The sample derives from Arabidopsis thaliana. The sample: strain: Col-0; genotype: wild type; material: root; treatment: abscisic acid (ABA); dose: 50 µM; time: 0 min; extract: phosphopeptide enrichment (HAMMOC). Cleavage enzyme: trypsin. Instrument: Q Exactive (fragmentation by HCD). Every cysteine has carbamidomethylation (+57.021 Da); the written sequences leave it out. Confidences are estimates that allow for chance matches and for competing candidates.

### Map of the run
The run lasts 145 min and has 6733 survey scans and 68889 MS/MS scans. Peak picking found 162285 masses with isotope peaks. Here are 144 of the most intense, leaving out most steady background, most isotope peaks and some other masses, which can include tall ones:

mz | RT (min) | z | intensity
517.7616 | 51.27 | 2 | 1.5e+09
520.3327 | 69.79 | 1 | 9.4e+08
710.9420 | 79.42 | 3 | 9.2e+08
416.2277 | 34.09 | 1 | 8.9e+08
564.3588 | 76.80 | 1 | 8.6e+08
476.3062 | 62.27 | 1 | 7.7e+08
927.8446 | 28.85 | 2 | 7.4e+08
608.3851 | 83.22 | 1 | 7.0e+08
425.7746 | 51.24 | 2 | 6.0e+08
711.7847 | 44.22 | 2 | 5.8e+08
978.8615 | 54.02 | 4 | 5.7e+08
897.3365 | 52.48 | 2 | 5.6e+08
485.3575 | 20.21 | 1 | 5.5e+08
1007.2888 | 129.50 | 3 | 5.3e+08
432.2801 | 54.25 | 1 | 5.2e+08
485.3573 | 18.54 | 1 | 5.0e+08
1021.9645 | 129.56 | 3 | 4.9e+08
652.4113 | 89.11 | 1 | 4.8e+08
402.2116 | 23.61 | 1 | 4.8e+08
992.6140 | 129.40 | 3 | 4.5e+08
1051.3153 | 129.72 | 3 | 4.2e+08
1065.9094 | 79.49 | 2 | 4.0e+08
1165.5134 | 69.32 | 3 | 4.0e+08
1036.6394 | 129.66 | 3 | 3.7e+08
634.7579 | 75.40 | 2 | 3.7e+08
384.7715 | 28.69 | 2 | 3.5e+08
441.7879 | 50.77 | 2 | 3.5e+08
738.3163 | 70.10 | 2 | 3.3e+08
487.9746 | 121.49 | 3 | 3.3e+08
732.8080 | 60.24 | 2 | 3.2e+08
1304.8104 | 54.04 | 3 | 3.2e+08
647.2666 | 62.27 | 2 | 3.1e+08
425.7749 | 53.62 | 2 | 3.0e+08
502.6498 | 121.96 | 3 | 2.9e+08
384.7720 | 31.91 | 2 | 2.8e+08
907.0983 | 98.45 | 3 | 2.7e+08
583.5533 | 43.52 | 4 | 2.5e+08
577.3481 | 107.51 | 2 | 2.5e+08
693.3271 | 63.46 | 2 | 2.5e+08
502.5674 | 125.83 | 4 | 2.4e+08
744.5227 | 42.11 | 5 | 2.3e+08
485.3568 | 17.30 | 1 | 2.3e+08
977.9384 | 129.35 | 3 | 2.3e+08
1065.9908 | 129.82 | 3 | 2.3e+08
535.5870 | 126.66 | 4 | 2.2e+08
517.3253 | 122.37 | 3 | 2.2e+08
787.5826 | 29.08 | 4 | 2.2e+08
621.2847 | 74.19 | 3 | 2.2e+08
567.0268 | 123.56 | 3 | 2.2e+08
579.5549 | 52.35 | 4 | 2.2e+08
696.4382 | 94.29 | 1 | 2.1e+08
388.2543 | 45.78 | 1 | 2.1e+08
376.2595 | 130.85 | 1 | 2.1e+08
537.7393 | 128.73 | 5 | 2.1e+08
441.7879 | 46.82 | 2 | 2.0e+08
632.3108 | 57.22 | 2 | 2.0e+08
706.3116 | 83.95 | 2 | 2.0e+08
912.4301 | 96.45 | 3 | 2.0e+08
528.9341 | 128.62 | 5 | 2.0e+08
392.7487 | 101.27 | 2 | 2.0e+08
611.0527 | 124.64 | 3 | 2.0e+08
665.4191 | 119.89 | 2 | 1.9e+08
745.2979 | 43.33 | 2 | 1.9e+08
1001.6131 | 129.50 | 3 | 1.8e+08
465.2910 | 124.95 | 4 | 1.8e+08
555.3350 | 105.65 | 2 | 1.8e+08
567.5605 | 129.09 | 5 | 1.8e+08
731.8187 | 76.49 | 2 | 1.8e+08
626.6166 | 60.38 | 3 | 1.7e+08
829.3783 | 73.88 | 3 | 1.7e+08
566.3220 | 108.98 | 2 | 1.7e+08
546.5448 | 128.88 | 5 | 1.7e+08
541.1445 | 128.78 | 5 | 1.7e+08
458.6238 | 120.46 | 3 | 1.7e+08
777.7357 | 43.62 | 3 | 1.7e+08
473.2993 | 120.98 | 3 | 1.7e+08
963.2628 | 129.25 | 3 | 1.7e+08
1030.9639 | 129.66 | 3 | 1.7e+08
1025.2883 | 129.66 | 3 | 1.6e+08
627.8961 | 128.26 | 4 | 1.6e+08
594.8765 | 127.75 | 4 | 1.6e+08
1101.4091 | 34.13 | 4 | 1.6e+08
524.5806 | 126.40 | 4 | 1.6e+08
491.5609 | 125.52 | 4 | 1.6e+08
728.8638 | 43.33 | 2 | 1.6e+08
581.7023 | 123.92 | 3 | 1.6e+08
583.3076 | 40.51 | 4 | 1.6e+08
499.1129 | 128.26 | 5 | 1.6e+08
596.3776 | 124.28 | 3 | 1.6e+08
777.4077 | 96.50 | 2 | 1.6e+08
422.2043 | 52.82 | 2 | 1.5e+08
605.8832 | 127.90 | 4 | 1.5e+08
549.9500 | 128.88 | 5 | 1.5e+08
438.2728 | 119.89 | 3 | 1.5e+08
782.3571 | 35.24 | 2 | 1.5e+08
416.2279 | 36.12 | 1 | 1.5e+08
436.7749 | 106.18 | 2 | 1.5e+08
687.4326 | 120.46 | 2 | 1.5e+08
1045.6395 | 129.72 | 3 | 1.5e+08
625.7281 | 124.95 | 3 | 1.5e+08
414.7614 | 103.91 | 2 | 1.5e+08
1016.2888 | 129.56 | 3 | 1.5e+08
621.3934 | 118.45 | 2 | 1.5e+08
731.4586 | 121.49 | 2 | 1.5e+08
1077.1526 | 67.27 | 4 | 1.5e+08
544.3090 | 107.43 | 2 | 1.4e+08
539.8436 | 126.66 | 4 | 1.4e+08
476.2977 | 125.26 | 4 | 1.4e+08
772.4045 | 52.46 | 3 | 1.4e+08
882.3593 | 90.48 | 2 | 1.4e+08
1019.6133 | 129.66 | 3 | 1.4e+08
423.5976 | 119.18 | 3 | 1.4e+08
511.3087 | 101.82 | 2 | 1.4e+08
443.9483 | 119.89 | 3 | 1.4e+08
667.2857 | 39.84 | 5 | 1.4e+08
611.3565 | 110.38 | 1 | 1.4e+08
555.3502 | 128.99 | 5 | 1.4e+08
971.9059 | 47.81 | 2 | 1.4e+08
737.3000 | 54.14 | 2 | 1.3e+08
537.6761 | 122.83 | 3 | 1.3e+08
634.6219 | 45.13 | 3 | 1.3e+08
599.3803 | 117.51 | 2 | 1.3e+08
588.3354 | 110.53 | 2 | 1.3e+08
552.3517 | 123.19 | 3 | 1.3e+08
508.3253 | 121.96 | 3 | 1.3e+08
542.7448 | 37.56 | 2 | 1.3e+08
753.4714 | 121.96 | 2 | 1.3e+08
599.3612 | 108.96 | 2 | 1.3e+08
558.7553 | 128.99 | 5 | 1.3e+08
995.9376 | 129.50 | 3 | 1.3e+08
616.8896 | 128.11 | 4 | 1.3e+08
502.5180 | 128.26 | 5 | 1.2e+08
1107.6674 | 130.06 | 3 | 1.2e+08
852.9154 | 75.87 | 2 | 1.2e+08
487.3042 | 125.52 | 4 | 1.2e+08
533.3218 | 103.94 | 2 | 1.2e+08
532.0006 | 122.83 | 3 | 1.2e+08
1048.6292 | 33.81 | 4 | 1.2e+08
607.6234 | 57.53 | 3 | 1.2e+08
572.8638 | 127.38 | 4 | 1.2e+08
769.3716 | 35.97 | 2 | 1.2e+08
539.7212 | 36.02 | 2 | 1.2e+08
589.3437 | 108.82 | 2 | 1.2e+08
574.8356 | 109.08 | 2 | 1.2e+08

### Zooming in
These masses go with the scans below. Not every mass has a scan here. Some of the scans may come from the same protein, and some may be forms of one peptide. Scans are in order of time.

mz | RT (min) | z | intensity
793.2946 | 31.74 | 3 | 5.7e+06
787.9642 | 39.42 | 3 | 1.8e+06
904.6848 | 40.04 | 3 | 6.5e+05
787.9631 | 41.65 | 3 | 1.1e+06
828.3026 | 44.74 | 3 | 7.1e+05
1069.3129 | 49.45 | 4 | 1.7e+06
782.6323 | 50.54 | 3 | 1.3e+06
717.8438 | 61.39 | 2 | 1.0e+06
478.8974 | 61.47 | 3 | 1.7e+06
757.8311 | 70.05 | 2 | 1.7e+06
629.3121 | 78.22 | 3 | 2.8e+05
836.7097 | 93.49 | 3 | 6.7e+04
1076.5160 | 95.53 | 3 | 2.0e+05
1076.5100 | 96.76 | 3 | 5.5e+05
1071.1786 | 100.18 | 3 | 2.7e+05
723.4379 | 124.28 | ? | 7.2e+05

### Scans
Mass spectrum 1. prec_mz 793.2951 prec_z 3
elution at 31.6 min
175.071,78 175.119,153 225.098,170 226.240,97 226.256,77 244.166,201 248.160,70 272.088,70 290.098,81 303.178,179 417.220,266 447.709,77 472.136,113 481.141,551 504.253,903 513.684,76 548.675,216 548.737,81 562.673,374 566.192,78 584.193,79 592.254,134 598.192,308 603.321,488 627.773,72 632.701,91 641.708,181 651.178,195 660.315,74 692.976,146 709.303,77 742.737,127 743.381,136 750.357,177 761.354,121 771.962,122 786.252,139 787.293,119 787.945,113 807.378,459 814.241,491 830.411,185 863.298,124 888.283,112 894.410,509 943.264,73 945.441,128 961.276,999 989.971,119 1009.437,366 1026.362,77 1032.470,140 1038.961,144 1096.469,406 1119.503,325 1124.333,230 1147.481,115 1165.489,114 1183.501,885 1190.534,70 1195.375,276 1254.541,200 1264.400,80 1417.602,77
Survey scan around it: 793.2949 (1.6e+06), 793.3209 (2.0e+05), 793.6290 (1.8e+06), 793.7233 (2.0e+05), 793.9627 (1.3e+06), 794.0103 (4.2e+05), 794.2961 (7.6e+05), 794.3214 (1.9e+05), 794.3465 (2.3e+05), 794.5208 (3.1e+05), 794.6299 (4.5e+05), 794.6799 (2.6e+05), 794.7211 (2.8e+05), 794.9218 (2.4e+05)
Candidate: SHS(+79.97)GSDYM(+15.99)YASSDSGM(+15.99)VSNQR 65%; SHSGS(+79.97)DYM(+15.99)YASSDSGM(+15.99)VSNQR 35%
Same sequence; the site is what is uncertain.
Fragments explained for the first candidate: 175.071 -> internal SS | 175.119 -> y1 | 225.098 -> b2 | 272.088 -> internal SSD-H2O | 290.098 -> internal SSD | 303.178 -> y2 | 417.220 -> y3 | 447.709 -> y8²⁺ | 472.136 -> b8-H2O²⁺ | 481.141 -> b8²⁺ | 504.253 -> y4 | 513.684 -> b9-H3PO4²⁺ | 548.737 -> y10²⁺ | 562.673 -> b9²⁺ | 592.254 -> y11²⁺ | 598.192 -> b10²⁺ | 603.321 -> y5 | 627.773 -> y12²⁺ | 632.701 -> b11-H2O²⁺ | 641.708 -> b11²⁺ | 651.178 -> b6 | 709.303 -> y13²⁺ | 742.737 -> b13²⁺ | 743.381 -> y7-CH4SO | 750.357 -> y6 | 771.962 -> precursor-CH4SO³⁺ | 786.252 -> b14²⁺ | 787.293 -> precursor-H2O³⁺ | 807.378 -> y7 | 814.241 -> b7 | 830.411 -> y8-CH4SO | 863.298 -> b8-H3PO4 | 888.283 -> b16²⁺ | 894.410 -> y8 | 943.264 -> b8-H2O | 945.441 -> y9-CH4SO | 961.276 -> b8 | 1009.437 -> y9 | 1026.362 -> b9-H3PO4 | 1032.470 -> y10-CH4SO | 1096.469 -> y10 | 1119.503 -> y11-CH4SO | 1124.333 -> b9 | 1165.489 -> y11-H2O | 1183.501 -> y11 | 1190.534 -> y12-CH4SO | 1195.375 -> b10 | 1254.541 -> y12 | 1264.400 -> b11-H2O | 1417.602 -> y13

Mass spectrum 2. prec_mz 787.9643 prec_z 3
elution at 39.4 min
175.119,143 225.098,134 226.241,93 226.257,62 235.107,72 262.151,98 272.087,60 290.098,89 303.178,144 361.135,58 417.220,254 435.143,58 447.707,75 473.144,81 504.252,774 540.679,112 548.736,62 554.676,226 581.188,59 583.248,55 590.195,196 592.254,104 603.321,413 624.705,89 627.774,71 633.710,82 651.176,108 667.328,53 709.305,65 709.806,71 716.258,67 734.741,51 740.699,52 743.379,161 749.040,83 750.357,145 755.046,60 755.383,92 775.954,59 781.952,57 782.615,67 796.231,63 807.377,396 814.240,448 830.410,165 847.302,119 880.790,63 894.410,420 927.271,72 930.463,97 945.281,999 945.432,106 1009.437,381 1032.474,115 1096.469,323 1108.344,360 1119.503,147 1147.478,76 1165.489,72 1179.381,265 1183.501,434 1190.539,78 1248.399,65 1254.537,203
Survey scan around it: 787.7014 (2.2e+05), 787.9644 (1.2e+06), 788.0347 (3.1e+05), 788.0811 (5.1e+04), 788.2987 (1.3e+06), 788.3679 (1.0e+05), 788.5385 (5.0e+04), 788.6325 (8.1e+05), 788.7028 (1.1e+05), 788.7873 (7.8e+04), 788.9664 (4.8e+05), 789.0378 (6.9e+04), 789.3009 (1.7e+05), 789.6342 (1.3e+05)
Candidate: SHS(+79.97)GSDYMYASSDSGM(+15.99)VSNQR 60%; SHSGS(+79.97)DYMYASSDSGM(+15.99)VSNQR 35%
Same sequence; the site is what is uncertain.
Fragments explained for the first candidate: 175.119 -> y1 | 225.098 -> b2 | 235.107 -> internal YA | 272.087 -> internal SSD-H2O | 290.098 -> internal SSD | 303.178 -> y2 | 361.135 -> internal ASSD | 417.220 -> y3 | 447.707 -> y8²⁺ | 473.144 -> b8²⁺ | 504.252 -> y4 | 548.736 -> y10²⁺ | 554.676 -> b9²⁺ | 581.188 -> b10-H2O²⁺ | 583.248 -> y11-H2O²⁺ | 590.195 -> b10²⁺ | 592.254 -> y11²⁺ | 603.321 -> y5 | 624.705 -> b11-H2O²⁺ | 627.774 -> y12²⁺ | 633.710 -> b11²⁺ | 651.176 -> b6 | 709.305 -> y13²⁺ | 709.806 -> y13²⁺ isotope | 716.258 -> b7-H3PO4 | 734.741 -> b13²⁺ | 743.379 -> y7-CH4SO | 750.357 -> y6 | 796.231 -> b7-H2O | 807.377 -> y7 | 814.240 -> b7 | 830.410 -> y8-CH4SO | 847.302 -> b8-H3PO4 | 894.410 -> y8 | 927.271 -> b8-H2O | 945.281 -> b8 | 945.432 -> y9-CH4SO | 1009.437 -> y9 | 1032.474 -> y10-CH4SO | 1096.469 -> y10 | 1108.344 -> b9 | 1119.503 -> y11-CH4SO | 1165.489 -> y11-H2O | 1179.381 -> b10 | 1183.501 -> y11 | 1190.539 -> y12-CH4SO | 1248.399 -> b11-H2O | 1254.537 -> y12

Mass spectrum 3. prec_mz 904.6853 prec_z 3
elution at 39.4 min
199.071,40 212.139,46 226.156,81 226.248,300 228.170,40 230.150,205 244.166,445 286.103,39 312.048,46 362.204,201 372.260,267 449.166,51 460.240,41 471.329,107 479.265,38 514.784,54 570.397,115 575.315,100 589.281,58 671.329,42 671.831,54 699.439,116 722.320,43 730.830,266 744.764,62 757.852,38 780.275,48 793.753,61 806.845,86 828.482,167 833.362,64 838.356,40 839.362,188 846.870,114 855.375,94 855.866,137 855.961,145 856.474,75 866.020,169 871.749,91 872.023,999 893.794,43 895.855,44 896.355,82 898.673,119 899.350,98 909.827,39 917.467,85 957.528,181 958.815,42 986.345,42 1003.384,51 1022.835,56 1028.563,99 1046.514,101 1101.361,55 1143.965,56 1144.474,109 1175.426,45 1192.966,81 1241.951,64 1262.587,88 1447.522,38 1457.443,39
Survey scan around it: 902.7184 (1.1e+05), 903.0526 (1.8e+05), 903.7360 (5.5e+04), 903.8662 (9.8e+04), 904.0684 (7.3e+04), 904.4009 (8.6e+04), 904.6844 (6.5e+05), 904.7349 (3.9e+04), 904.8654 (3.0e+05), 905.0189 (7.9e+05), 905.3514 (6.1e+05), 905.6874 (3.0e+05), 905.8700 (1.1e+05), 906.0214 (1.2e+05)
Candidate: TKTEES(+79.97)DDDGDDS(+79.97)EAEEEVVKPK 99%
Peaks accounted for: 212.139 -> b2-H2O | 226.156 -> y2-H2O | 228.170 -> internal VK | 230.150 -> b2 | 244.166 -> y2 | 372.260 -> y3 | 460.240 -> b4 | 471.329 -> y4 | 479.265 -> y8²⁺ | 514.784 -> y9²⁺ | 570.397 -> y5 | 589.281 -> b5 | 671.329 -> y12-H3PO4²⁺ | 671.831 -> y12-H3PO4²⁺ isotope | 699.439 -> y6 | 793.753 -> b14-H3PO4²⁺ | 828.482 -> y7 | 872.023 -> precursor-H3PO4³⁺ | 893.794 -> b16-H3PO4²⁺ | 898.673 -> precursor-H2O³⁺ | 957.528 -> y8 | 1003.384 -> b9-H3PO4 | 1022.835 -> b18-H3PO4²⁺ | 1028.563 -> y9 | 1101.361 -> b9 | 1175.426 -> b11-H3PO4 | 1192.966 -> y21-H3PO4²⁺ | 1241.951 -> y21²⁺

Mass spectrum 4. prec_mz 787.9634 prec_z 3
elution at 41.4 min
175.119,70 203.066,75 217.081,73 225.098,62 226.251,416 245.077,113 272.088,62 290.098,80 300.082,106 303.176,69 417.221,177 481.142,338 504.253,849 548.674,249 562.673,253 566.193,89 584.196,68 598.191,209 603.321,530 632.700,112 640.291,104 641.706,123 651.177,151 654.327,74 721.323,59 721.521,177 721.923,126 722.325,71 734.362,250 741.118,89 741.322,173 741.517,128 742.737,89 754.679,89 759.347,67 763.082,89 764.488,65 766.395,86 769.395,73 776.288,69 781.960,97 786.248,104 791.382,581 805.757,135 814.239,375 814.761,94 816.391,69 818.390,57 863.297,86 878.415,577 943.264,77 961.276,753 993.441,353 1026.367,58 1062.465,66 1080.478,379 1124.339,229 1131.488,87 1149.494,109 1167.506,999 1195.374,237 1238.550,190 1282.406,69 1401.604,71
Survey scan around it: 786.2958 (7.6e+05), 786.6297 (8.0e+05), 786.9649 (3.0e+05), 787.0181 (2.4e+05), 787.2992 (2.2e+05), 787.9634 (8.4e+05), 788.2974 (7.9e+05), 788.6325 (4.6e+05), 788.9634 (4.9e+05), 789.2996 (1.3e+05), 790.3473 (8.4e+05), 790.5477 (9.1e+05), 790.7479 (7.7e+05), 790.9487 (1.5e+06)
Candidate: SHS(+79.97)GSDYM(+15.99)YASSDSGMVSNQR 60%; SHSGS(+79.97)DYM(+15.99)YASSDSGMVSNQR 30%
Same sequence; the site is what is uncertain.
Fragments explained for the first candidate: 175.119 -> y1 | 203.066 -> internal SD | 225.098 -> b2 | 272.088 -> internal SSD-H2O | 290.098 -> internal SSD | 303.176 -> y2 | 417.221 -> y3 | 481.142 -> b8²⁺ | 504.253 -> y4 | 562.673 -> b9²⁺ | 598.191 -> b10²⁺ | 603.321 -> y5 | 632.700 -> b11-H2O²⁺ | 641.706 -> b11²⁺ | 651.177 -> b6 | 734.362 -> y6 | 742.737 -> b13²⁺ | 781.960 -> precursor-H2O³⁺ | 786.248 -> b14²⁺ | 791.382 -> y7 | 805.757 -> b15-H2O²⁺ | 814.239 -> b7 | 814.761 -> b15²⁺ | 863.297 -> b8-H3PO4 | 878.415 -> y8 | 943.264 -> b8-H2O | 961.276 -> b8 | 993.441 -> y9 | 1026.367 -> b9-H3PO4 | 1062.465 -> y10-H2O | 1080.478 -> y10 | 1124.339 -> b9 | 1149.494 -> y11-H2O | 1167.506 -> y11 | 1195.374 -> b10 | 1238.550 -> y12 | 1282.406 -> b11 | 1401.604 -> y13

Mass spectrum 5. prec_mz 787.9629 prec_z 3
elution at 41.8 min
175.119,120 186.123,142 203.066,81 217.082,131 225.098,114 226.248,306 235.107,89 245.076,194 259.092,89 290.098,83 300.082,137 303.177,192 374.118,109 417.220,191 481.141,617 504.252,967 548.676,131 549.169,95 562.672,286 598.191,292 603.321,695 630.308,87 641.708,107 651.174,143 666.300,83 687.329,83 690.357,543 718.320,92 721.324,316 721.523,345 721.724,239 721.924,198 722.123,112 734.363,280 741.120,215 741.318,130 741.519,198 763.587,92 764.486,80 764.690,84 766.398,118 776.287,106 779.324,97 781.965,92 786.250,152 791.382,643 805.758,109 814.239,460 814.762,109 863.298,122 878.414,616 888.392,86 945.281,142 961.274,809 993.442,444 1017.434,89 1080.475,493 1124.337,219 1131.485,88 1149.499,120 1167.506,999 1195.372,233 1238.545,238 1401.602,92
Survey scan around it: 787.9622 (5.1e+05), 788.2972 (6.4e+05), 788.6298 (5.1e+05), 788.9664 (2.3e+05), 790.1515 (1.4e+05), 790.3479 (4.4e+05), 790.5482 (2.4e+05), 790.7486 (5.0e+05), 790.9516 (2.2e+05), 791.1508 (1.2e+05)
Candidate: SHS(+79.97)GSDYM(+15.99)YASSDSGMVSNQR 60%; SHSGS(+79.97)DYM(+15.99)YASSDSGMVSNQR 30%; SHSGSDY(+79.97)M(+15.99)YASSDSGMVSNQR 5%
Same sequence; the site is what is uncertain.
Fragments explained for the first candidate: 175.119 -> y1 | 203.066 -> internal SD | 225.098 -> b2 | 235.107 -> internal YA | 290.098 -> internal SSD | 303.177 -> y2 | 417.220 -> y3 | 481.141 -> b8²⁺ | 504.252 -> y4 | 562.672 -> b9²⁺ | 598.191 -> b10²⁺ | 603.321 -> y5 | 641.708 -> b11²⁺ | 651.174 -> b6 | 734.363 -> y6 | 781.965 -> precursor-H2O³⁺ | 786.250 -> b14²⁺ | 791.382 -> y7 | 805.758 -> b15-H2O²⁺ | 814.239 -> b7 | 814.762 -> b15²⁺ | 863.298 -> b8-H3PO4 | 878.414 -> y8 | 961.274 -> b8 | 993.442 -> y9 | 1080.475 -> y10 | 1124.337 -> b9 | 1149.499 -> y11-H2O | 1167.506 -> y11 | 1195.372 -> b10 | 1238.545 -> y12 | 1401.602 -> y13

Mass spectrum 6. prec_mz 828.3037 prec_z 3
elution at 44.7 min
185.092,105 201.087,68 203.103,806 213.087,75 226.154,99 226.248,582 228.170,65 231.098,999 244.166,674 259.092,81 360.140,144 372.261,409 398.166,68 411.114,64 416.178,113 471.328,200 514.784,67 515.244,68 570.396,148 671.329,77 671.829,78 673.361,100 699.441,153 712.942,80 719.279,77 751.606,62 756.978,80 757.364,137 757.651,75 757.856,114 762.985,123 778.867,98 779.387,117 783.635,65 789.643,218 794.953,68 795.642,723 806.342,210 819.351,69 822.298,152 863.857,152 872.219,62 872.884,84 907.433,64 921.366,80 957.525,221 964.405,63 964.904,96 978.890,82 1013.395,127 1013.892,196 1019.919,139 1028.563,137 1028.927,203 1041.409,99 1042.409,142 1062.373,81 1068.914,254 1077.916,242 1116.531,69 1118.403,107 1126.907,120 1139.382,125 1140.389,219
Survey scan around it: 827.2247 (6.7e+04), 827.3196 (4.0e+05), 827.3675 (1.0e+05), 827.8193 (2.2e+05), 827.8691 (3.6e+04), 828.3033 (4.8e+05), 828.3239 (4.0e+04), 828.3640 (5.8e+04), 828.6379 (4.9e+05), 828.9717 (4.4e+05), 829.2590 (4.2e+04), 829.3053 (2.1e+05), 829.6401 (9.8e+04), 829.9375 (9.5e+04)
Compared with scan 3, this peptide measures about 229.14 Da lighter. The peaks in common include scan 3's y2, y3, y4, y5, y6, y8, y9 and y9²⁺. Moved by the same mass: scan 3's b4 to 231.098 (b2 here), b5 to 360.140 (b3 here), b9 to 872.219 (b7 here).
Candidate: TEES(+79.97)DDDGDDS(+79.97)EAEEEVVKPK 99%
Peaks accounted for: 201.087 -> internal EA | 203.103 -> a2 | 213.087 -> b2-H2O | 226.154 -> y2-H2O | 228.170 -> internal VK | 231.098 -> b2 | 244.166 -> y2 | 259.092 -> internal EE | 360.140 -> b3 | 372.261 -> y3 | 471.328 -> y4 | 514.784 -> y9²⁺ | 570.396 -> y5 | 671.329 -> y12-H3PO4²⁺ | 671.829 -> y12-H3PO4²⁺ isotope | 699.441 -> y6 | 751.606 -> y19³⁺ | 795.642 -> precursor-H3PO4³⁺ | 806.342 -> y14²⁺ | 822.298 -> precursor-H2O³⁺ | 863.857 -> y15²⁺ | 872.219 -> b7 | 921.366 -> y16²⁺ | 957.525 -> y8 | 978.890 -> y17²⁺ | 1013.395 -> y18-H3PO4²⁺ | 1013.892 -> y18-H3PO4²⁺ isotope | 1028.563 -> y9 | 1077.916 -> y19-H3PO4²⁺ | 1126.907 -> y19²⁺

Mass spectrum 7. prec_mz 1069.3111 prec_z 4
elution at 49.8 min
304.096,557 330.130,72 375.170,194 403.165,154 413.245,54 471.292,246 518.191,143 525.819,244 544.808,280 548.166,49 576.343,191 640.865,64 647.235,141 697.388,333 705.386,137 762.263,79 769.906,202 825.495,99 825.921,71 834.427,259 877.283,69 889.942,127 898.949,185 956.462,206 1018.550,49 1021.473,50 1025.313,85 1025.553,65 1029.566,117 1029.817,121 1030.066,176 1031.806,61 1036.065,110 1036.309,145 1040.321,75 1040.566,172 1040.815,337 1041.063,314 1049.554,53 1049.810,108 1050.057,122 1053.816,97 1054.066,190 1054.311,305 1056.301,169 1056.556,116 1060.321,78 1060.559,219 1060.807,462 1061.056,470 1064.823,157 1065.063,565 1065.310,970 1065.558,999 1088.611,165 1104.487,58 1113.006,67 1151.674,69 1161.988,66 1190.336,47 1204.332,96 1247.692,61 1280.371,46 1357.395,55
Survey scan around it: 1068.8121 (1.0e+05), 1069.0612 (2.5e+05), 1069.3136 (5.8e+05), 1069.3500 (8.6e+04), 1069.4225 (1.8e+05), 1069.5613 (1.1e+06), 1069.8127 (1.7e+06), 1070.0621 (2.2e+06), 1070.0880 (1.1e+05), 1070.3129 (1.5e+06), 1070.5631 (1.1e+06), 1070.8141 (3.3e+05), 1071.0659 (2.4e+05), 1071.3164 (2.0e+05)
Candidate: not identified

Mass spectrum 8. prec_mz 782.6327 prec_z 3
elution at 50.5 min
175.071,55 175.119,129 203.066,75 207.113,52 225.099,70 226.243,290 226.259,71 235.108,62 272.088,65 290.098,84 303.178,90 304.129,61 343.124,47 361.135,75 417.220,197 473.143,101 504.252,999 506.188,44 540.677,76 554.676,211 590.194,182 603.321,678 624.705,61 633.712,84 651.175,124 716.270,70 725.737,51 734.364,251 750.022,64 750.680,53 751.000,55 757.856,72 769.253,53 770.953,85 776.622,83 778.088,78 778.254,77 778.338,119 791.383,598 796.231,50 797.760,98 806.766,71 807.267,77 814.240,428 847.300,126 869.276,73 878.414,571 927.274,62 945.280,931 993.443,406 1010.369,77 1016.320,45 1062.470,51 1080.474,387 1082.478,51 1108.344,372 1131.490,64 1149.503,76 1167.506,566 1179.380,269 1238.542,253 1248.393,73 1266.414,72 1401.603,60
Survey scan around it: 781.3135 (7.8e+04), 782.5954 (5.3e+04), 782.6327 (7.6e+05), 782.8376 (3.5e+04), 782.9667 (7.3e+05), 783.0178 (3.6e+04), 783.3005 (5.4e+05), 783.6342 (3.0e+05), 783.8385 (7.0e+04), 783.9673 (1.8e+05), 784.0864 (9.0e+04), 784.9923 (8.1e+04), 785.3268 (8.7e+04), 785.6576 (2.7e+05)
Candidate: SHS(+79.97)GSDYMYASSDSGMVSNQR 65%; SHSGS(+79.97)DYMYASSDSGMVSNQR 30%
Same sequence; the site is what is uncertain.
Fragments explained for the first candidate: 175.071 -> internal SS | 175.119 -> y1 | 203.066 -> internal SD | 207.113 -> internal YA-CO | 225.099 -> b2 | 235.108 -> internal YA | 272.088 -> internal SSD-H2O | 290.098 -> internal SSD | 303.178 -> y2 | 361.135 -> internal ASSD | 417.220 -> y3 | 473.143 -> b8²⁺ | 504.252 -> y4 | 554.676 -> b9²⁺ | 590.194 -> b10²⁺ | 603.321 -> y5 | 624.705 -> b11-H2O²⁺ | 633.712 -> b11²⁺ | 651.175 -> b6 | 716.270 -> b7-H3PO4 | 725.737 -> b13-H2O²⁺ | 734.364 -> y6 | 769.253 -> b14-H2O²⁺ | 776.622 -> precursor-H2O³⁺ | 778.254 -> b14²⁺ | 791.383 -> y7 | 796.231 -> b7-H2O | 797.760 -> b15-H2O²⁺ | 806.766 -> b15²⁺ | 807.267 -> b15²⁺ isotope | 814.240 -> b7 | 847.300 -> b8-H3PO4 | 878.414 -> y8 | 927.274 -> b8-H2O | 945.280 -> b8 | 993.443 -> y9 | 1010.369 -> b9-H3PO4 | 1062.470 -> y10-H2O | 1080.474 -> y10 | 1108.344 -> b9 | 1149.503 -> y11-H2O | 1167.506 -> y11 | 1179.380 -> b10 | 1238.542 -> y12 | 1248.393 -> b11-H2O | 1266.414 -> b11 | 1401.603 -> y13

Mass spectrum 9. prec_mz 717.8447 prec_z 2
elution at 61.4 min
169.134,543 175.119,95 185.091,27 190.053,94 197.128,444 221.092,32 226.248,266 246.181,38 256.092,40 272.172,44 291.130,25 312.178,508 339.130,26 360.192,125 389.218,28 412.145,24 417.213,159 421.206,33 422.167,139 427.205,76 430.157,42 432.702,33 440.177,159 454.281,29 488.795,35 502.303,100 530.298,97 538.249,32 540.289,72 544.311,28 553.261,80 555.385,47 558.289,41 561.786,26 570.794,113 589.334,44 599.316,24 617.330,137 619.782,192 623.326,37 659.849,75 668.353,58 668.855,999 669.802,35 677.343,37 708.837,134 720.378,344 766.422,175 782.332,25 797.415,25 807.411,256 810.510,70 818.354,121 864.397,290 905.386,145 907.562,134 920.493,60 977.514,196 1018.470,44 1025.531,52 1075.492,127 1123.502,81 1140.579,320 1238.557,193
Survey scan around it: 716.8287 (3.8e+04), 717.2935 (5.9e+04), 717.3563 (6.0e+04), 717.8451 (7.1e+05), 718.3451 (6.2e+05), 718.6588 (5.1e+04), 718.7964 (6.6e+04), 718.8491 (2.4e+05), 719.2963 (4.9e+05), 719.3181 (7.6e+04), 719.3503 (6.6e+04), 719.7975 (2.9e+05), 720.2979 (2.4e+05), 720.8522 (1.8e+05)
Candidate: SGSES(+79.97)PPSAPIVVK 90%
Peaks accounted for: 246.181 -> y2 | 430.157 -> b5-H3PO4 | 454.281 -> y9²⁺ | 488.795 -> y10-H3PO4²⁺ | 555.385 -> y5 | 668.855 -> precursor-H3PO4²⁺ | 708.837 -> precursor-H2O²⁺ | 782.332 -> b9-H3PO4 | 810.510 -> y8 | 907.562 -> y9

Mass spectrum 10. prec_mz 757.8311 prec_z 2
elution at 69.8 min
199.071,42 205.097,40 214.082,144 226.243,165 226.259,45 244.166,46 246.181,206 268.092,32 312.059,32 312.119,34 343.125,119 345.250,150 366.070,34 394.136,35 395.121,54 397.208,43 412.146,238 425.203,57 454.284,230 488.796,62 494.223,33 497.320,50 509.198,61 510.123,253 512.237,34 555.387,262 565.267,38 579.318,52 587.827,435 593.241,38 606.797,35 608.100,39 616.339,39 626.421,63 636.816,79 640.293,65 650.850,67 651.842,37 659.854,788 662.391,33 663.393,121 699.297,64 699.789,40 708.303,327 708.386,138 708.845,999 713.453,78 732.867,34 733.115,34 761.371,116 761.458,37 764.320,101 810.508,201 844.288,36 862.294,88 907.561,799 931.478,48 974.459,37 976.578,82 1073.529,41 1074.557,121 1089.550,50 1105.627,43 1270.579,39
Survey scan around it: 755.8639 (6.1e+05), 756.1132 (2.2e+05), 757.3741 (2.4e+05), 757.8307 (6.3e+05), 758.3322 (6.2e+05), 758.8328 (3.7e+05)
Against scan 9, the neutral mass is about 79.97 Da heavier. Recurring here: scan 9's y2, y5, y8, y9 and y9²⁺.
Candidate: SGS(+79.97)ES(+79.97)PPSAPIVVK 75%; S(+79.97)GSES(+79.97)PPSAPIVVK 20%
Same sequence; the site is what is uncertain.
Fragments explained for the first candidate: 214.082 -> b3-H3PO4 | 246.181 -> y2 | 312.059 -> b3 | 343.125 -> b4-H3PO4 | 345.250 -> y3 | 454.284 -> y9²⁺ | 488.796 -> y10-H3PO4²⁺ | 510.123 -> b5-H3PO4 | 555.387 -> y5 | 608.100 -> b5 | 626.421 -> y6 | 636.816 -> y12-H3PO4²⁺ | 708.845 -> precursor-H3PO4²⁺ | 713.453 -> y7 | 810.508 -> y8 | 862.294 -> b9-H3PO4 | 907.561 -> y9 | 976.578 -> y10-H3PO4 | 1074.557 -> y10 | 1105.627 -> y11-H3PO4 | 1270.579 -> b13-H3PO4

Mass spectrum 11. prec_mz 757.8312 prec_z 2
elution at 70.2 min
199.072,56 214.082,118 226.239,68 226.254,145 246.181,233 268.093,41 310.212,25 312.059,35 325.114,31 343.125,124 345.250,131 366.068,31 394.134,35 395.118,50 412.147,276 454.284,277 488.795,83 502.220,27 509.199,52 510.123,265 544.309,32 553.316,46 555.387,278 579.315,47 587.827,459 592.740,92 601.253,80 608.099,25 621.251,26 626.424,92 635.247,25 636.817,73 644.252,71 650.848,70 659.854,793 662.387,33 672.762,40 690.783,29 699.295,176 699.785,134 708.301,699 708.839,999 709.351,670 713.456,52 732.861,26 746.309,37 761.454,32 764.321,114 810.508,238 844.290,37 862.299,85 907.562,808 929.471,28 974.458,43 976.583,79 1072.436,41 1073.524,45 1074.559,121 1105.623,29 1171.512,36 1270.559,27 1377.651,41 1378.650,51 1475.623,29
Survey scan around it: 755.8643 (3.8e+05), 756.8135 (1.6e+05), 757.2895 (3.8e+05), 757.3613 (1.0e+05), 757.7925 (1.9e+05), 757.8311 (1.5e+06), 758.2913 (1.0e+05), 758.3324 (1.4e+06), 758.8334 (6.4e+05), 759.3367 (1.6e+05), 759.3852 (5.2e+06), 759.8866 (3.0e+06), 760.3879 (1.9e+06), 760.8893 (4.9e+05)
Against scan 9, this peptide measures about 79.97 Da heavier. Recurring here: that scan's y2, y5, y8, y9 and y9²⁺.
Candidate: SGS(+79.97)ES(+79.97)PPSAPIVVK 75%; S(+79.97)GSES(+79.97)PPSAPIVVK 25%
Same sequence; the site is what is uncertain.
Fragments explained for the first candidate: 214.082 -> b3-H3PO4 | 246.181 -> y2 | 310.212 -> internal PIV | 312.059 -> b3 | 343.125 -> b4-H3PO4 | 345.250 -> y3 | 454.284 -> y9²⁺ | 488.795 -> y10-H3PO4²⁺ | 510.123 -> b5-H3PO4 | 553.316 -> y11-H3PO4²⁺ | 555.387 -> y5 | 608.099 -> b5 | 626.424 -> y6 | 636.817 -> y12-H3PO4²⁺ | 708.839 -> precursor-H3PO4²⁺ | 713.456 -> y7 | 810.508 -> y8 | 862.299 -> b9-H3PO4 | 907.562 -> y9 | 976.583 -> y10-H3PO4 | 1072.436 -> b11-H3PO4 | 1074.559 -> y10 | 1105.623 -> y11-H3PO4 | 1171.512 -> b12-H3PO4

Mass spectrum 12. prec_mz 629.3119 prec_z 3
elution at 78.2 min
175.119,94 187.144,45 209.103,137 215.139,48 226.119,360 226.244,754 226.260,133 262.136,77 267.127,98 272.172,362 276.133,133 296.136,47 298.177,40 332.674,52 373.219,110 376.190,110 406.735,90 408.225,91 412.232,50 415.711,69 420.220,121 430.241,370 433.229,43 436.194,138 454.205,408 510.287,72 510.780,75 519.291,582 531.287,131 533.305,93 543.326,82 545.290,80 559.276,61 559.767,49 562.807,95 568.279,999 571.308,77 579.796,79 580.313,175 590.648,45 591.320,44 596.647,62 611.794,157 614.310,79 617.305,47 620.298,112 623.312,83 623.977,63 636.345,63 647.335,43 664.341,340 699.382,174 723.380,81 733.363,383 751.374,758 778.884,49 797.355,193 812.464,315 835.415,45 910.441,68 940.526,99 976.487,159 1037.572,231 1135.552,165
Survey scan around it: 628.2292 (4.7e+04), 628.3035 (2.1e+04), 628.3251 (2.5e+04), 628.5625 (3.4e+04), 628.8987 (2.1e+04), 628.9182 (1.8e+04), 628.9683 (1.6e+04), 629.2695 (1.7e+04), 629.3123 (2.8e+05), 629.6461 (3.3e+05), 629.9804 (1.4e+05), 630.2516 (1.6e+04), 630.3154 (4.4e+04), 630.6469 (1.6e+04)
Candidate: HASASPLSPQLS(+79.97)SLGTPR 80%; HASASPLSPQLSS(+79.97)LGTPR 15%
Same sequence; the site is what is uncertain.
Fragments explained for the first candidate: 175.119 -> y1 | 209.103 -> b2 | 226.119 -> internal PQ | 267.127 -> b6-H2O²⁺ | 272.172 -> y2 | 276.133 -> b6²⁺ | 296.136 -> b3 | 298.177 -> internal SPL | 332.674 -> b7²⁺ | 373.219 -> y3 | 376.190 -> b8²⁺ | 406.735 -> y8-H3PO4²⁺ | 412.232 -> y4-H2O | 415.711 -> b9-H2O²⁺ | 430.241 -> y4 | 436.194 -> b5-H2O | 454.205 -> b5 | 519.291 -> y10-H3PO4²⁺ | 543.326 -> y5 | 545.290 -> b11²⁺ | 559.276 -> y10-H2O²⁺ | 559.767 -> y10-NH3²⁺ | 562.807 -> y11-H3PO4²⁺ | 568.279 -> y10²⁺ | 579.796 -> b12-H3PO4²⁺ | 596.647 -> precursor-H3PO4³⁺ | 611.794 -> y11²⁺ | 623.312 -> precursor-H2O³⁺ | 636.345 -> a7 | 664.341 -> b7 | 699.382 -> y7-H3PO4 | 723.380 -> a8 | 733.363 -> b8-H2O | 751.374 -> b8 | 797.355 -> y7 | 812.464 -> y8-H3PO4 | 910.441 -> y8 | 940.526 -> y9-H3PO4 | 976.487 -> b10 | 1037.572 -> y10-H3PO4 | 1135.552 -> y10

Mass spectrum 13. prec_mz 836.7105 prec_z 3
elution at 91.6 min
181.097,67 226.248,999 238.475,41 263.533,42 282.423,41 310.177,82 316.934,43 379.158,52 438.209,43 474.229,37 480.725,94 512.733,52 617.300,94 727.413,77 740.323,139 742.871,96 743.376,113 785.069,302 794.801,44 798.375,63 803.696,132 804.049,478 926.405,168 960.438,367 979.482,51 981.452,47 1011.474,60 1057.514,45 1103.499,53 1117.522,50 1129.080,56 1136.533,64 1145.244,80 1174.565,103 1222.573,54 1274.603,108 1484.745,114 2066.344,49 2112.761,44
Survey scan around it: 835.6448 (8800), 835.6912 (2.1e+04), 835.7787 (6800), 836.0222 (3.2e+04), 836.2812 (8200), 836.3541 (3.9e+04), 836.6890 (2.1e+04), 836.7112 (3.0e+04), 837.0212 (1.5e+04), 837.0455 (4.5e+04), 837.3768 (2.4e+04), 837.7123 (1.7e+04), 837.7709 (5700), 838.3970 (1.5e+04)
Candidate: T(+79.97)PSGESAQWPLTGGVPSHVDDYK 85%; other 15%
Peaks accounted for: 181.097 -> b2-H3PO4 | 310.177 -> y2 | 480.725 -> y8²⁺ | 740.323 -> b8-H3PO4 | 742.871 -> y14²⁺ | 743.376 -> y14²⁺ isotope | 804.049 -> precursor-H3PO4³⁺ | 926.405 -> b9-H3PO4 | 960.438 -> y8 | 1136.533 -> b11-H3PO4 | 1274.603 -> y12 | 1484.745 -> y14

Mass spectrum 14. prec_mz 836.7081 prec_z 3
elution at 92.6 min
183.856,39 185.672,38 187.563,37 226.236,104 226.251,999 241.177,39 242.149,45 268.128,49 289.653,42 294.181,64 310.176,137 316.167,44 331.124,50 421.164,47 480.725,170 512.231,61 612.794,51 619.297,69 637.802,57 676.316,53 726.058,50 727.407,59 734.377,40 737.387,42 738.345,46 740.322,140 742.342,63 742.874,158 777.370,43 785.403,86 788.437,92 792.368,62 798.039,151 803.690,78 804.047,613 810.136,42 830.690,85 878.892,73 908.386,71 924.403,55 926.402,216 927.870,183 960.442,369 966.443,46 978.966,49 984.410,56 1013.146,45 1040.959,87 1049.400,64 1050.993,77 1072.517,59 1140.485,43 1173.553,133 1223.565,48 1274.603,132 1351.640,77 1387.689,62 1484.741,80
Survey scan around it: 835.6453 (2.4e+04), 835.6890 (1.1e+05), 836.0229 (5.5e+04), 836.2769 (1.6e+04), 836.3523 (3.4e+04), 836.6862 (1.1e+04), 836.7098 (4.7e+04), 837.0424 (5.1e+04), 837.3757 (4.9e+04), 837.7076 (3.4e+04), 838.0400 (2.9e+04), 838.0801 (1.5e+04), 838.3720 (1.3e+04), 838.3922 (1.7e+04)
Same precursor as scan 13. Recurring here: that scan's y2, y8, y8²⁺, y12, y14 and y14²⁺.
Candidate: T(+79.97)PSGESAQWPLTGGVPSHVDDYK 75%; TPS(+79.97)GESAQWPLTGGVPSHVDDYK 10%; other 15%
Same sequence; the site is what is uncertain.
Fragments explained for the first candidate: 268.128 -> b3-H3PO4 | 310.176 -> y2 | 480.725 -> y8²⁺ | 637.802 -> y12²⁺ | 740.322 -> b8-H3PO4 | 742.874 -> y14²⁺ | 804.047 -> precursor-H3PO4³⁺ | 926.402 -> b9-H3PO4 | 960.442 -> y8 | 978.966 -> y18²⁺ | 1050.993 -> b21-H3PO4²⁺ | 1173.553 -> y11 | 1274.603 -> y12 | 1351.640 -> b14-H3PO4 | 1387.689 -> y13 | 1484.741 -> y14

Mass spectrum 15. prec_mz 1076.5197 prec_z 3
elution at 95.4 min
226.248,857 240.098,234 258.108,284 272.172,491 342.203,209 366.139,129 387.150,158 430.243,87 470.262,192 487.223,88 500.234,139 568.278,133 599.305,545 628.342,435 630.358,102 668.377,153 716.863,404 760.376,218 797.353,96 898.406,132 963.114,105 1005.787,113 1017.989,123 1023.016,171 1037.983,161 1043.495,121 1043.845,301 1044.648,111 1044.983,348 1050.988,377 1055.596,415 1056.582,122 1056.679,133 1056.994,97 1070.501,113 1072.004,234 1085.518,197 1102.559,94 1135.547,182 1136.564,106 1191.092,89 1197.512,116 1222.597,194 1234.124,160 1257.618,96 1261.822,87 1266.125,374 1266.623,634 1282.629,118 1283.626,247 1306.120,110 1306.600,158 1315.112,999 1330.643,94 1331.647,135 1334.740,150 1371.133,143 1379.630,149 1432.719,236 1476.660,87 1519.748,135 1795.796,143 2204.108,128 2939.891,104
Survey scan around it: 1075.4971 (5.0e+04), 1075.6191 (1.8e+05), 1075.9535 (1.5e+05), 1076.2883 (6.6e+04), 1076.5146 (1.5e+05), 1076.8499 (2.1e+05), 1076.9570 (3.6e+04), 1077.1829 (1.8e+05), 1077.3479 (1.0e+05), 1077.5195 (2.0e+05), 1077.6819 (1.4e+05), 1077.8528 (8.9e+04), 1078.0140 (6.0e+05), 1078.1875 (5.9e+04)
Candidate: VLEQEPEM(+15.99)LPCHASASPLSPQLS(+79.97)SLGTPR 65%; VLEQEPEM(+15.99)LPCHASASPLS(+79.97)PQLSSLGTPR 20%
Same sequence; the site is what is uncertain.
Fragments explained for the first candidate: 240.098 -> internal EQ-H2O | 258.108 -> internal EQ | 272.172 -> y2 | 342.203 -> b3 | 387.150 -> internal EQE | 430.243 -> y4 | 470.262 -> b4 | 487.223 -> internal PEM(+15.99)L | 500.234 -> internal LEQE | 568.278 -> y10²⁺ | 599.305 -> b5 | 630.358 -> y6 | 716.863 -> y13²⁺ | 760.376 -> y14²⁺ | 797.353 -> y7 | 898.406 -> b16²⁺ | 1005.787 -> y27³⁺ | 1023.016 -> y20-H3PO4²⁺ | 1037.983 -> b19-H2O²⁺ | 1043.845 -> precursor-H3PO4³⁺ | 1070.501 -> precursor-H2O³⁺ | 1072.004 -> y20²⁺ | 1085.518 -> b9 | 1135.547 -> y10 | 1222.597 -> y11 | 1266.125 -> y24-H3PO4²⁺ | 1266.623 -> y24-H3PO4²⁺ isotope | 1306.120 -> y24-H2O²⁺ | 1306.600 -> y24-NH3²⁺ | 1315.112 -> y24²⁺ | 1330.643 -> y25-H3PO4²⁺ | 1334.740 -> y13-H3PO4 | 1371.133 -> y25-NH3²⁺ | 1379.630 -> y25²⁺ | 1432.719 -> y13 | 1519.748 -> y14 | 1795.796 -> b16

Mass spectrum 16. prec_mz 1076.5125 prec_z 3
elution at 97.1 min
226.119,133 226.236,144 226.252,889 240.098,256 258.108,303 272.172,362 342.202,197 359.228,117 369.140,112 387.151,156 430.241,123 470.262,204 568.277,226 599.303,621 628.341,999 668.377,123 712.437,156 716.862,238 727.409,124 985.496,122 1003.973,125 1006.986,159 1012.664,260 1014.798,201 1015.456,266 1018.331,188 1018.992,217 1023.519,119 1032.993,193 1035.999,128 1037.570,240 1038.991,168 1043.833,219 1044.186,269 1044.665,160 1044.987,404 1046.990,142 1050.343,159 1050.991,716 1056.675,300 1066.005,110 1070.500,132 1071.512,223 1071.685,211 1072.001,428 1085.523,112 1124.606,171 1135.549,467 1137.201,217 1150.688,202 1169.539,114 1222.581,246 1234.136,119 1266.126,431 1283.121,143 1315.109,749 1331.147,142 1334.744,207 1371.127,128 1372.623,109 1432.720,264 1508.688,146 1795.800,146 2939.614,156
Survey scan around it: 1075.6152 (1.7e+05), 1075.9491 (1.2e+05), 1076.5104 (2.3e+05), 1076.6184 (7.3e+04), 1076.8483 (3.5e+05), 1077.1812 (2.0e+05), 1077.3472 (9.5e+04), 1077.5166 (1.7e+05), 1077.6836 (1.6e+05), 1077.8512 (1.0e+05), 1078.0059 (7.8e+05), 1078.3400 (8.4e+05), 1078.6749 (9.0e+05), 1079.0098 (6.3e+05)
Candidate: VLEQEPEM(+15.99)LPCHASASPLSPQLS(+79.97)SLGTPR 65%; VLEQEPEM(+15.99)LPCHASASPLSPQLSS(+79.97)LGTPR 25%
Same sequence; the site is what is uncertain.
Fragments explained for the first candidate: 272.172 -> y2 | 342.202 -> b3 | 369.140 -> internal EQE-H2O | 387.151 -> internal EQE | 430.241 -> y4 | 470.262 -> b4 | 568.277 -> y10²⁺ | 599.303 -> b5 | 716.862 -> y13²⁺ | 1037.570 -> y10-H3PO4 | 1046.990 -> b19²⁺ | 1070.500 -> precursor-H2O³⁺ | 1072.001 -> y20²⁺ | 1085.523 -> b9 | 1124.606 -> y11-H3PO4 | 1135.549 -> y10 | 1222.581 -> y11 | 1266.126 -> y24-H3PO4²⁺ | 1315.109 -> y24²⁺ | 1334.744 -> y13-H3PO4 | 1371.127 -> y25-NH3²⁺ | 1432.720 -> y13 | 1795.800 -> b16

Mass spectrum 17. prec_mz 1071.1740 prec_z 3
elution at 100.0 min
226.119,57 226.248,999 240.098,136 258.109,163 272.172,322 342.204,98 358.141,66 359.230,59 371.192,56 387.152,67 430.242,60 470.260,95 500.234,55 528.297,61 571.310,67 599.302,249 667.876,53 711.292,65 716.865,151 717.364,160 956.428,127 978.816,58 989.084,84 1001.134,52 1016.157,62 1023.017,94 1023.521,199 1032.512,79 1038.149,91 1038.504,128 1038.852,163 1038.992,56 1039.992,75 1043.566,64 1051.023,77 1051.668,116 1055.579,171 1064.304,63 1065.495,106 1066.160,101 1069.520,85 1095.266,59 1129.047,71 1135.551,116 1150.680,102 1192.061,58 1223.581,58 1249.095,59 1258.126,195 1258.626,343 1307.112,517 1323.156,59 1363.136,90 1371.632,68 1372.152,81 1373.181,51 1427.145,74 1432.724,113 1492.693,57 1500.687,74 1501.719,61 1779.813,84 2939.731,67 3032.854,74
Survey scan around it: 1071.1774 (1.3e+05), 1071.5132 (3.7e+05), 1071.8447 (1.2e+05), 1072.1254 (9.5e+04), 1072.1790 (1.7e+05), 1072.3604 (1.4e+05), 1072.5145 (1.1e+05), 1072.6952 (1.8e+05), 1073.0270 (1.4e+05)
Candidate: VLEQEPEMLPCHASASPLS(+79.97)PQLSSLGTPR 55%; VLEQEPEMLPCHASASPLSPQLS(+79.97)SLGTPR 20%; VLEQEPEMLPCHASASPLSPQLSS(+79.97)LGTPR 15%
Same sequence; the site is what is uncertain.
Fragments explained for the first candidate: 272.172 -> y2 | 342.204 -> b3 | 358.141 -> internal PEM | 371.192 -> internal LEQ | 387.152 -> internal EQE | 430.242 -> y4 | 470.260 -> b4 | 500.234 -> internal LEQE | 528.297 -> y10²⁺ | 571.310 -> a5 | 599.302 -> b5 | 667.876 -> y13-H3PO4²⁺ | 716.865 -> y13²⁺ | 717.364 -> y13²⁺ isotope | 956.428 -> b8 | 1023.017 -> y20-H3PO4²⁺ | 1023.521 -> y20-H3PO4²⁺ isotope | 1038.149 -> y28³⁺ | 1038.504 -> precursor-H3PO4³⁺ | 1055.579 -> y10 | 1065.495 -> precursor-NH3³⁺ | 1069.520 -> b9 | 1258.126 -> y24-H3PO4²⁺ | 1258.626 -> y24-H3PO4²⁺ isotope | 1307.112 -> y24²⁺ | 1363.136 -> y25-NH3²⁺ | 1371.632 -> y25²⁺ | 1427.145 -> y26-NH3²⁺ | 1432.724 -> y13 | 1501.719 -> y14-H2O | 1779.813 -> b16

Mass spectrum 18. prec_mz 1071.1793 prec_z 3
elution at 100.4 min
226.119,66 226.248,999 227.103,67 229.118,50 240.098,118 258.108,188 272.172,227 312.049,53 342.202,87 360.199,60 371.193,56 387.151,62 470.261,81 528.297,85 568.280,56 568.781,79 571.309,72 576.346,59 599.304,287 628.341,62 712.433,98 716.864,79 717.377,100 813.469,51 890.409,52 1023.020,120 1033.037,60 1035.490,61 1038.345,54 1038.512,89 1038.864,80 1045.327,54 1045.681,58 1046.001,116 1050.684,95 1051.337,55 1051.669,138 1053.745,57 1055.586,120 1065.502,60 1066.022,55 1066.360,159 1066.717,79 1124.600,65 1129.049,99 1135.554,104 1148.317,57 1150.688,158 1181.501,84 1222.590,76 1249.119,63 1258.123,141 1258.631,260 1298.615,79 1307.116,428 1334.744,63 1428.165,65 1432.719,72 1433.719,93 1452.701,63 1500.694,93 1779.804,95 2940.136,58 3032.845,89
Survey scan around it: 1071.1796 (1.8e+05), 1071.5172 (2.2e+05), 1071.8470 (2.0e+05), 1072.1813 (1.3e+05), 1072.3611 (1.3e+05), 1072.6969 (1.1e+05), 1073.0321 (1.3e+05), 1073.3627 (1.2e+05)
Candidate: VLEQEPEMLPCHASASPLS(+79.97)PQLSSLGTPR 85%; other 15%
Peaks accounted for: 272.172 -> y2 | 342.202 -> b3 | 371.193 -> internal LEQ | 387.151 -> internal EQE | 470.261 -> b4 | 528.297 -> y10²⁺ | 568.280 -> internal PEMLP | 571.309 -> a5 | 599.304 -> b5 | 716.864 -> y13²⁺ | 890.409 -> b16²⁺ | 1023.020 -> y20-H3PO4²⁺ | 1038.512 -> precursor-H3PO4³⁺ | 1055.586 -> y10 | 1065.502 -> precursor-NH3³⁺ | 1124.600 -> y11-H3PO4 | 1222.590 -> y11 | 1258.123 -> y24-H3PO4²⁺ | 1258.631 -> y24-H3PO4²⁺ isotope | 1307.116 -> y24²⁺ | 1334.744 -> y13-H3PO4 | 1432.719 -> y13 | 1433.719 -> y13 isotope | 1779.804 -> b16

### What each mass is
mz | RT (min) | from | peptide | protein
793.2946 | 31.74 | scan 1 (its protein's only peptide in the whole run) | SHS(+79.97)GSDYM(+15.99)YASSDSGM(+15.99)VSNQR (site uncertain) | PERK8 (rests on one peptide)
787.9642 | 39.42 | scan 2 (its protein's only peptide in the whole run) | SHS(+79.97)GSDYMYASSDSGM(+15.99)VSNQR (site uncertain) | PERK8 (rests on one peptide)
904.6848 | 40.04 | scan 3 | TKTEES(+79.97)DDDGDDS(+79.97)EAEEEVVKPK | FPG1
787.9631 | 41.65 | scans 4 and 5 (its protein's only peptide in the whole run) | SHS(+79.97)GSDYM(+15.99)YASSDSGMVSNQR (site uncertain) | PERK8 (rests on one peptide)
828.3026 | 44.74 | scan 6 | TEES(+79.97)DDDGDDS(+79.97)EAEEEVVKPK | FPG1
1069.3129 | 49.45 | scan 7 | no label | -
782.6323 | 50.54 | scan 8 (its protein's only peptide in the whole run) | SHS(+79.97)GSDYMYASSDSGMVSNQR (site uncertain) | PERK8 (rests on one peptide)
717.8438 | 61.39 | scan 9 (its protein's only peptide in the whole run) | SGSES(+79.97)PPSAPIVVK | Uncharacterized protein (A0A654FTL7) (rests on one peptide)
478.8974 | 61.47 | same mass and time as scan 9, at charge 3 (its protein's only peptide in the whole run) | SGSES(+79.97)PPSAPIVVK | Uncharacterized protein (A0A654FTL7) (rests on one peptide)
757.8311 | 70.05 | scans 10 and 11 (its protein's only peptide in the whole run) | SGS(+79.97)ES(+79.97)PPSAPIVVK (site uncertain) | Uncharacterized protein (A0A654FTL7) (rests on one peptide)
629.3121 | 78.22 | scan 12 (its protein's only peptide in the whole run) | HASASPLSPQLS(+79.97)SLGTPR (site uncertain) | F13K23.10 (rests on one peptide)
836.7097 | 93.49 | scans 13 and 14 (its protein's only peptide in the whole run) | T(+79.97)PSGESAQWPLTGGVPSHVDDYK | TMS (rests on one peptide)
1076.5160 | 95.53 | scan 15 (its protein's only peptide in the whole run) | VLEQEPEM(+15.99)LPCHASASPLSPQLS(+79.97)SLGTPR (site uncertain) | F13K23.10 (rests on one peptide)
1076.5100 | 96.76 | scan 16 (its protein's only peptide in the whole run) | VLEQEPEM(+15.99)LPCHASASPLSPQLS(+79.97)SLGTPR (site uncertain) | F13K23.10 (rests on one peptide)
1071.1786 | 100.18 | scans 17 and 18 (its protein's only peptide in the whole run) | VLEQEPEMLPCHASASPLS(+79.97)PQLSSLGTPR | F13K23.10 (rests on one peptide)
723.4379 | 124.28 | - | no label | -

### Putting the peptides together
- Scans 3 and 6: 2 peptides of Formamidopyrimidine-DNA glycosylase (FPG1, O80358). These scans cover residues 339-361 of its 390 residues.
- Scans 12, 15, 16, 17 and 18: 2 peptides of F13K23.10 protein (F13K23.10, Q9LPW5). These scans cover residues 53-81 of its 567 residues.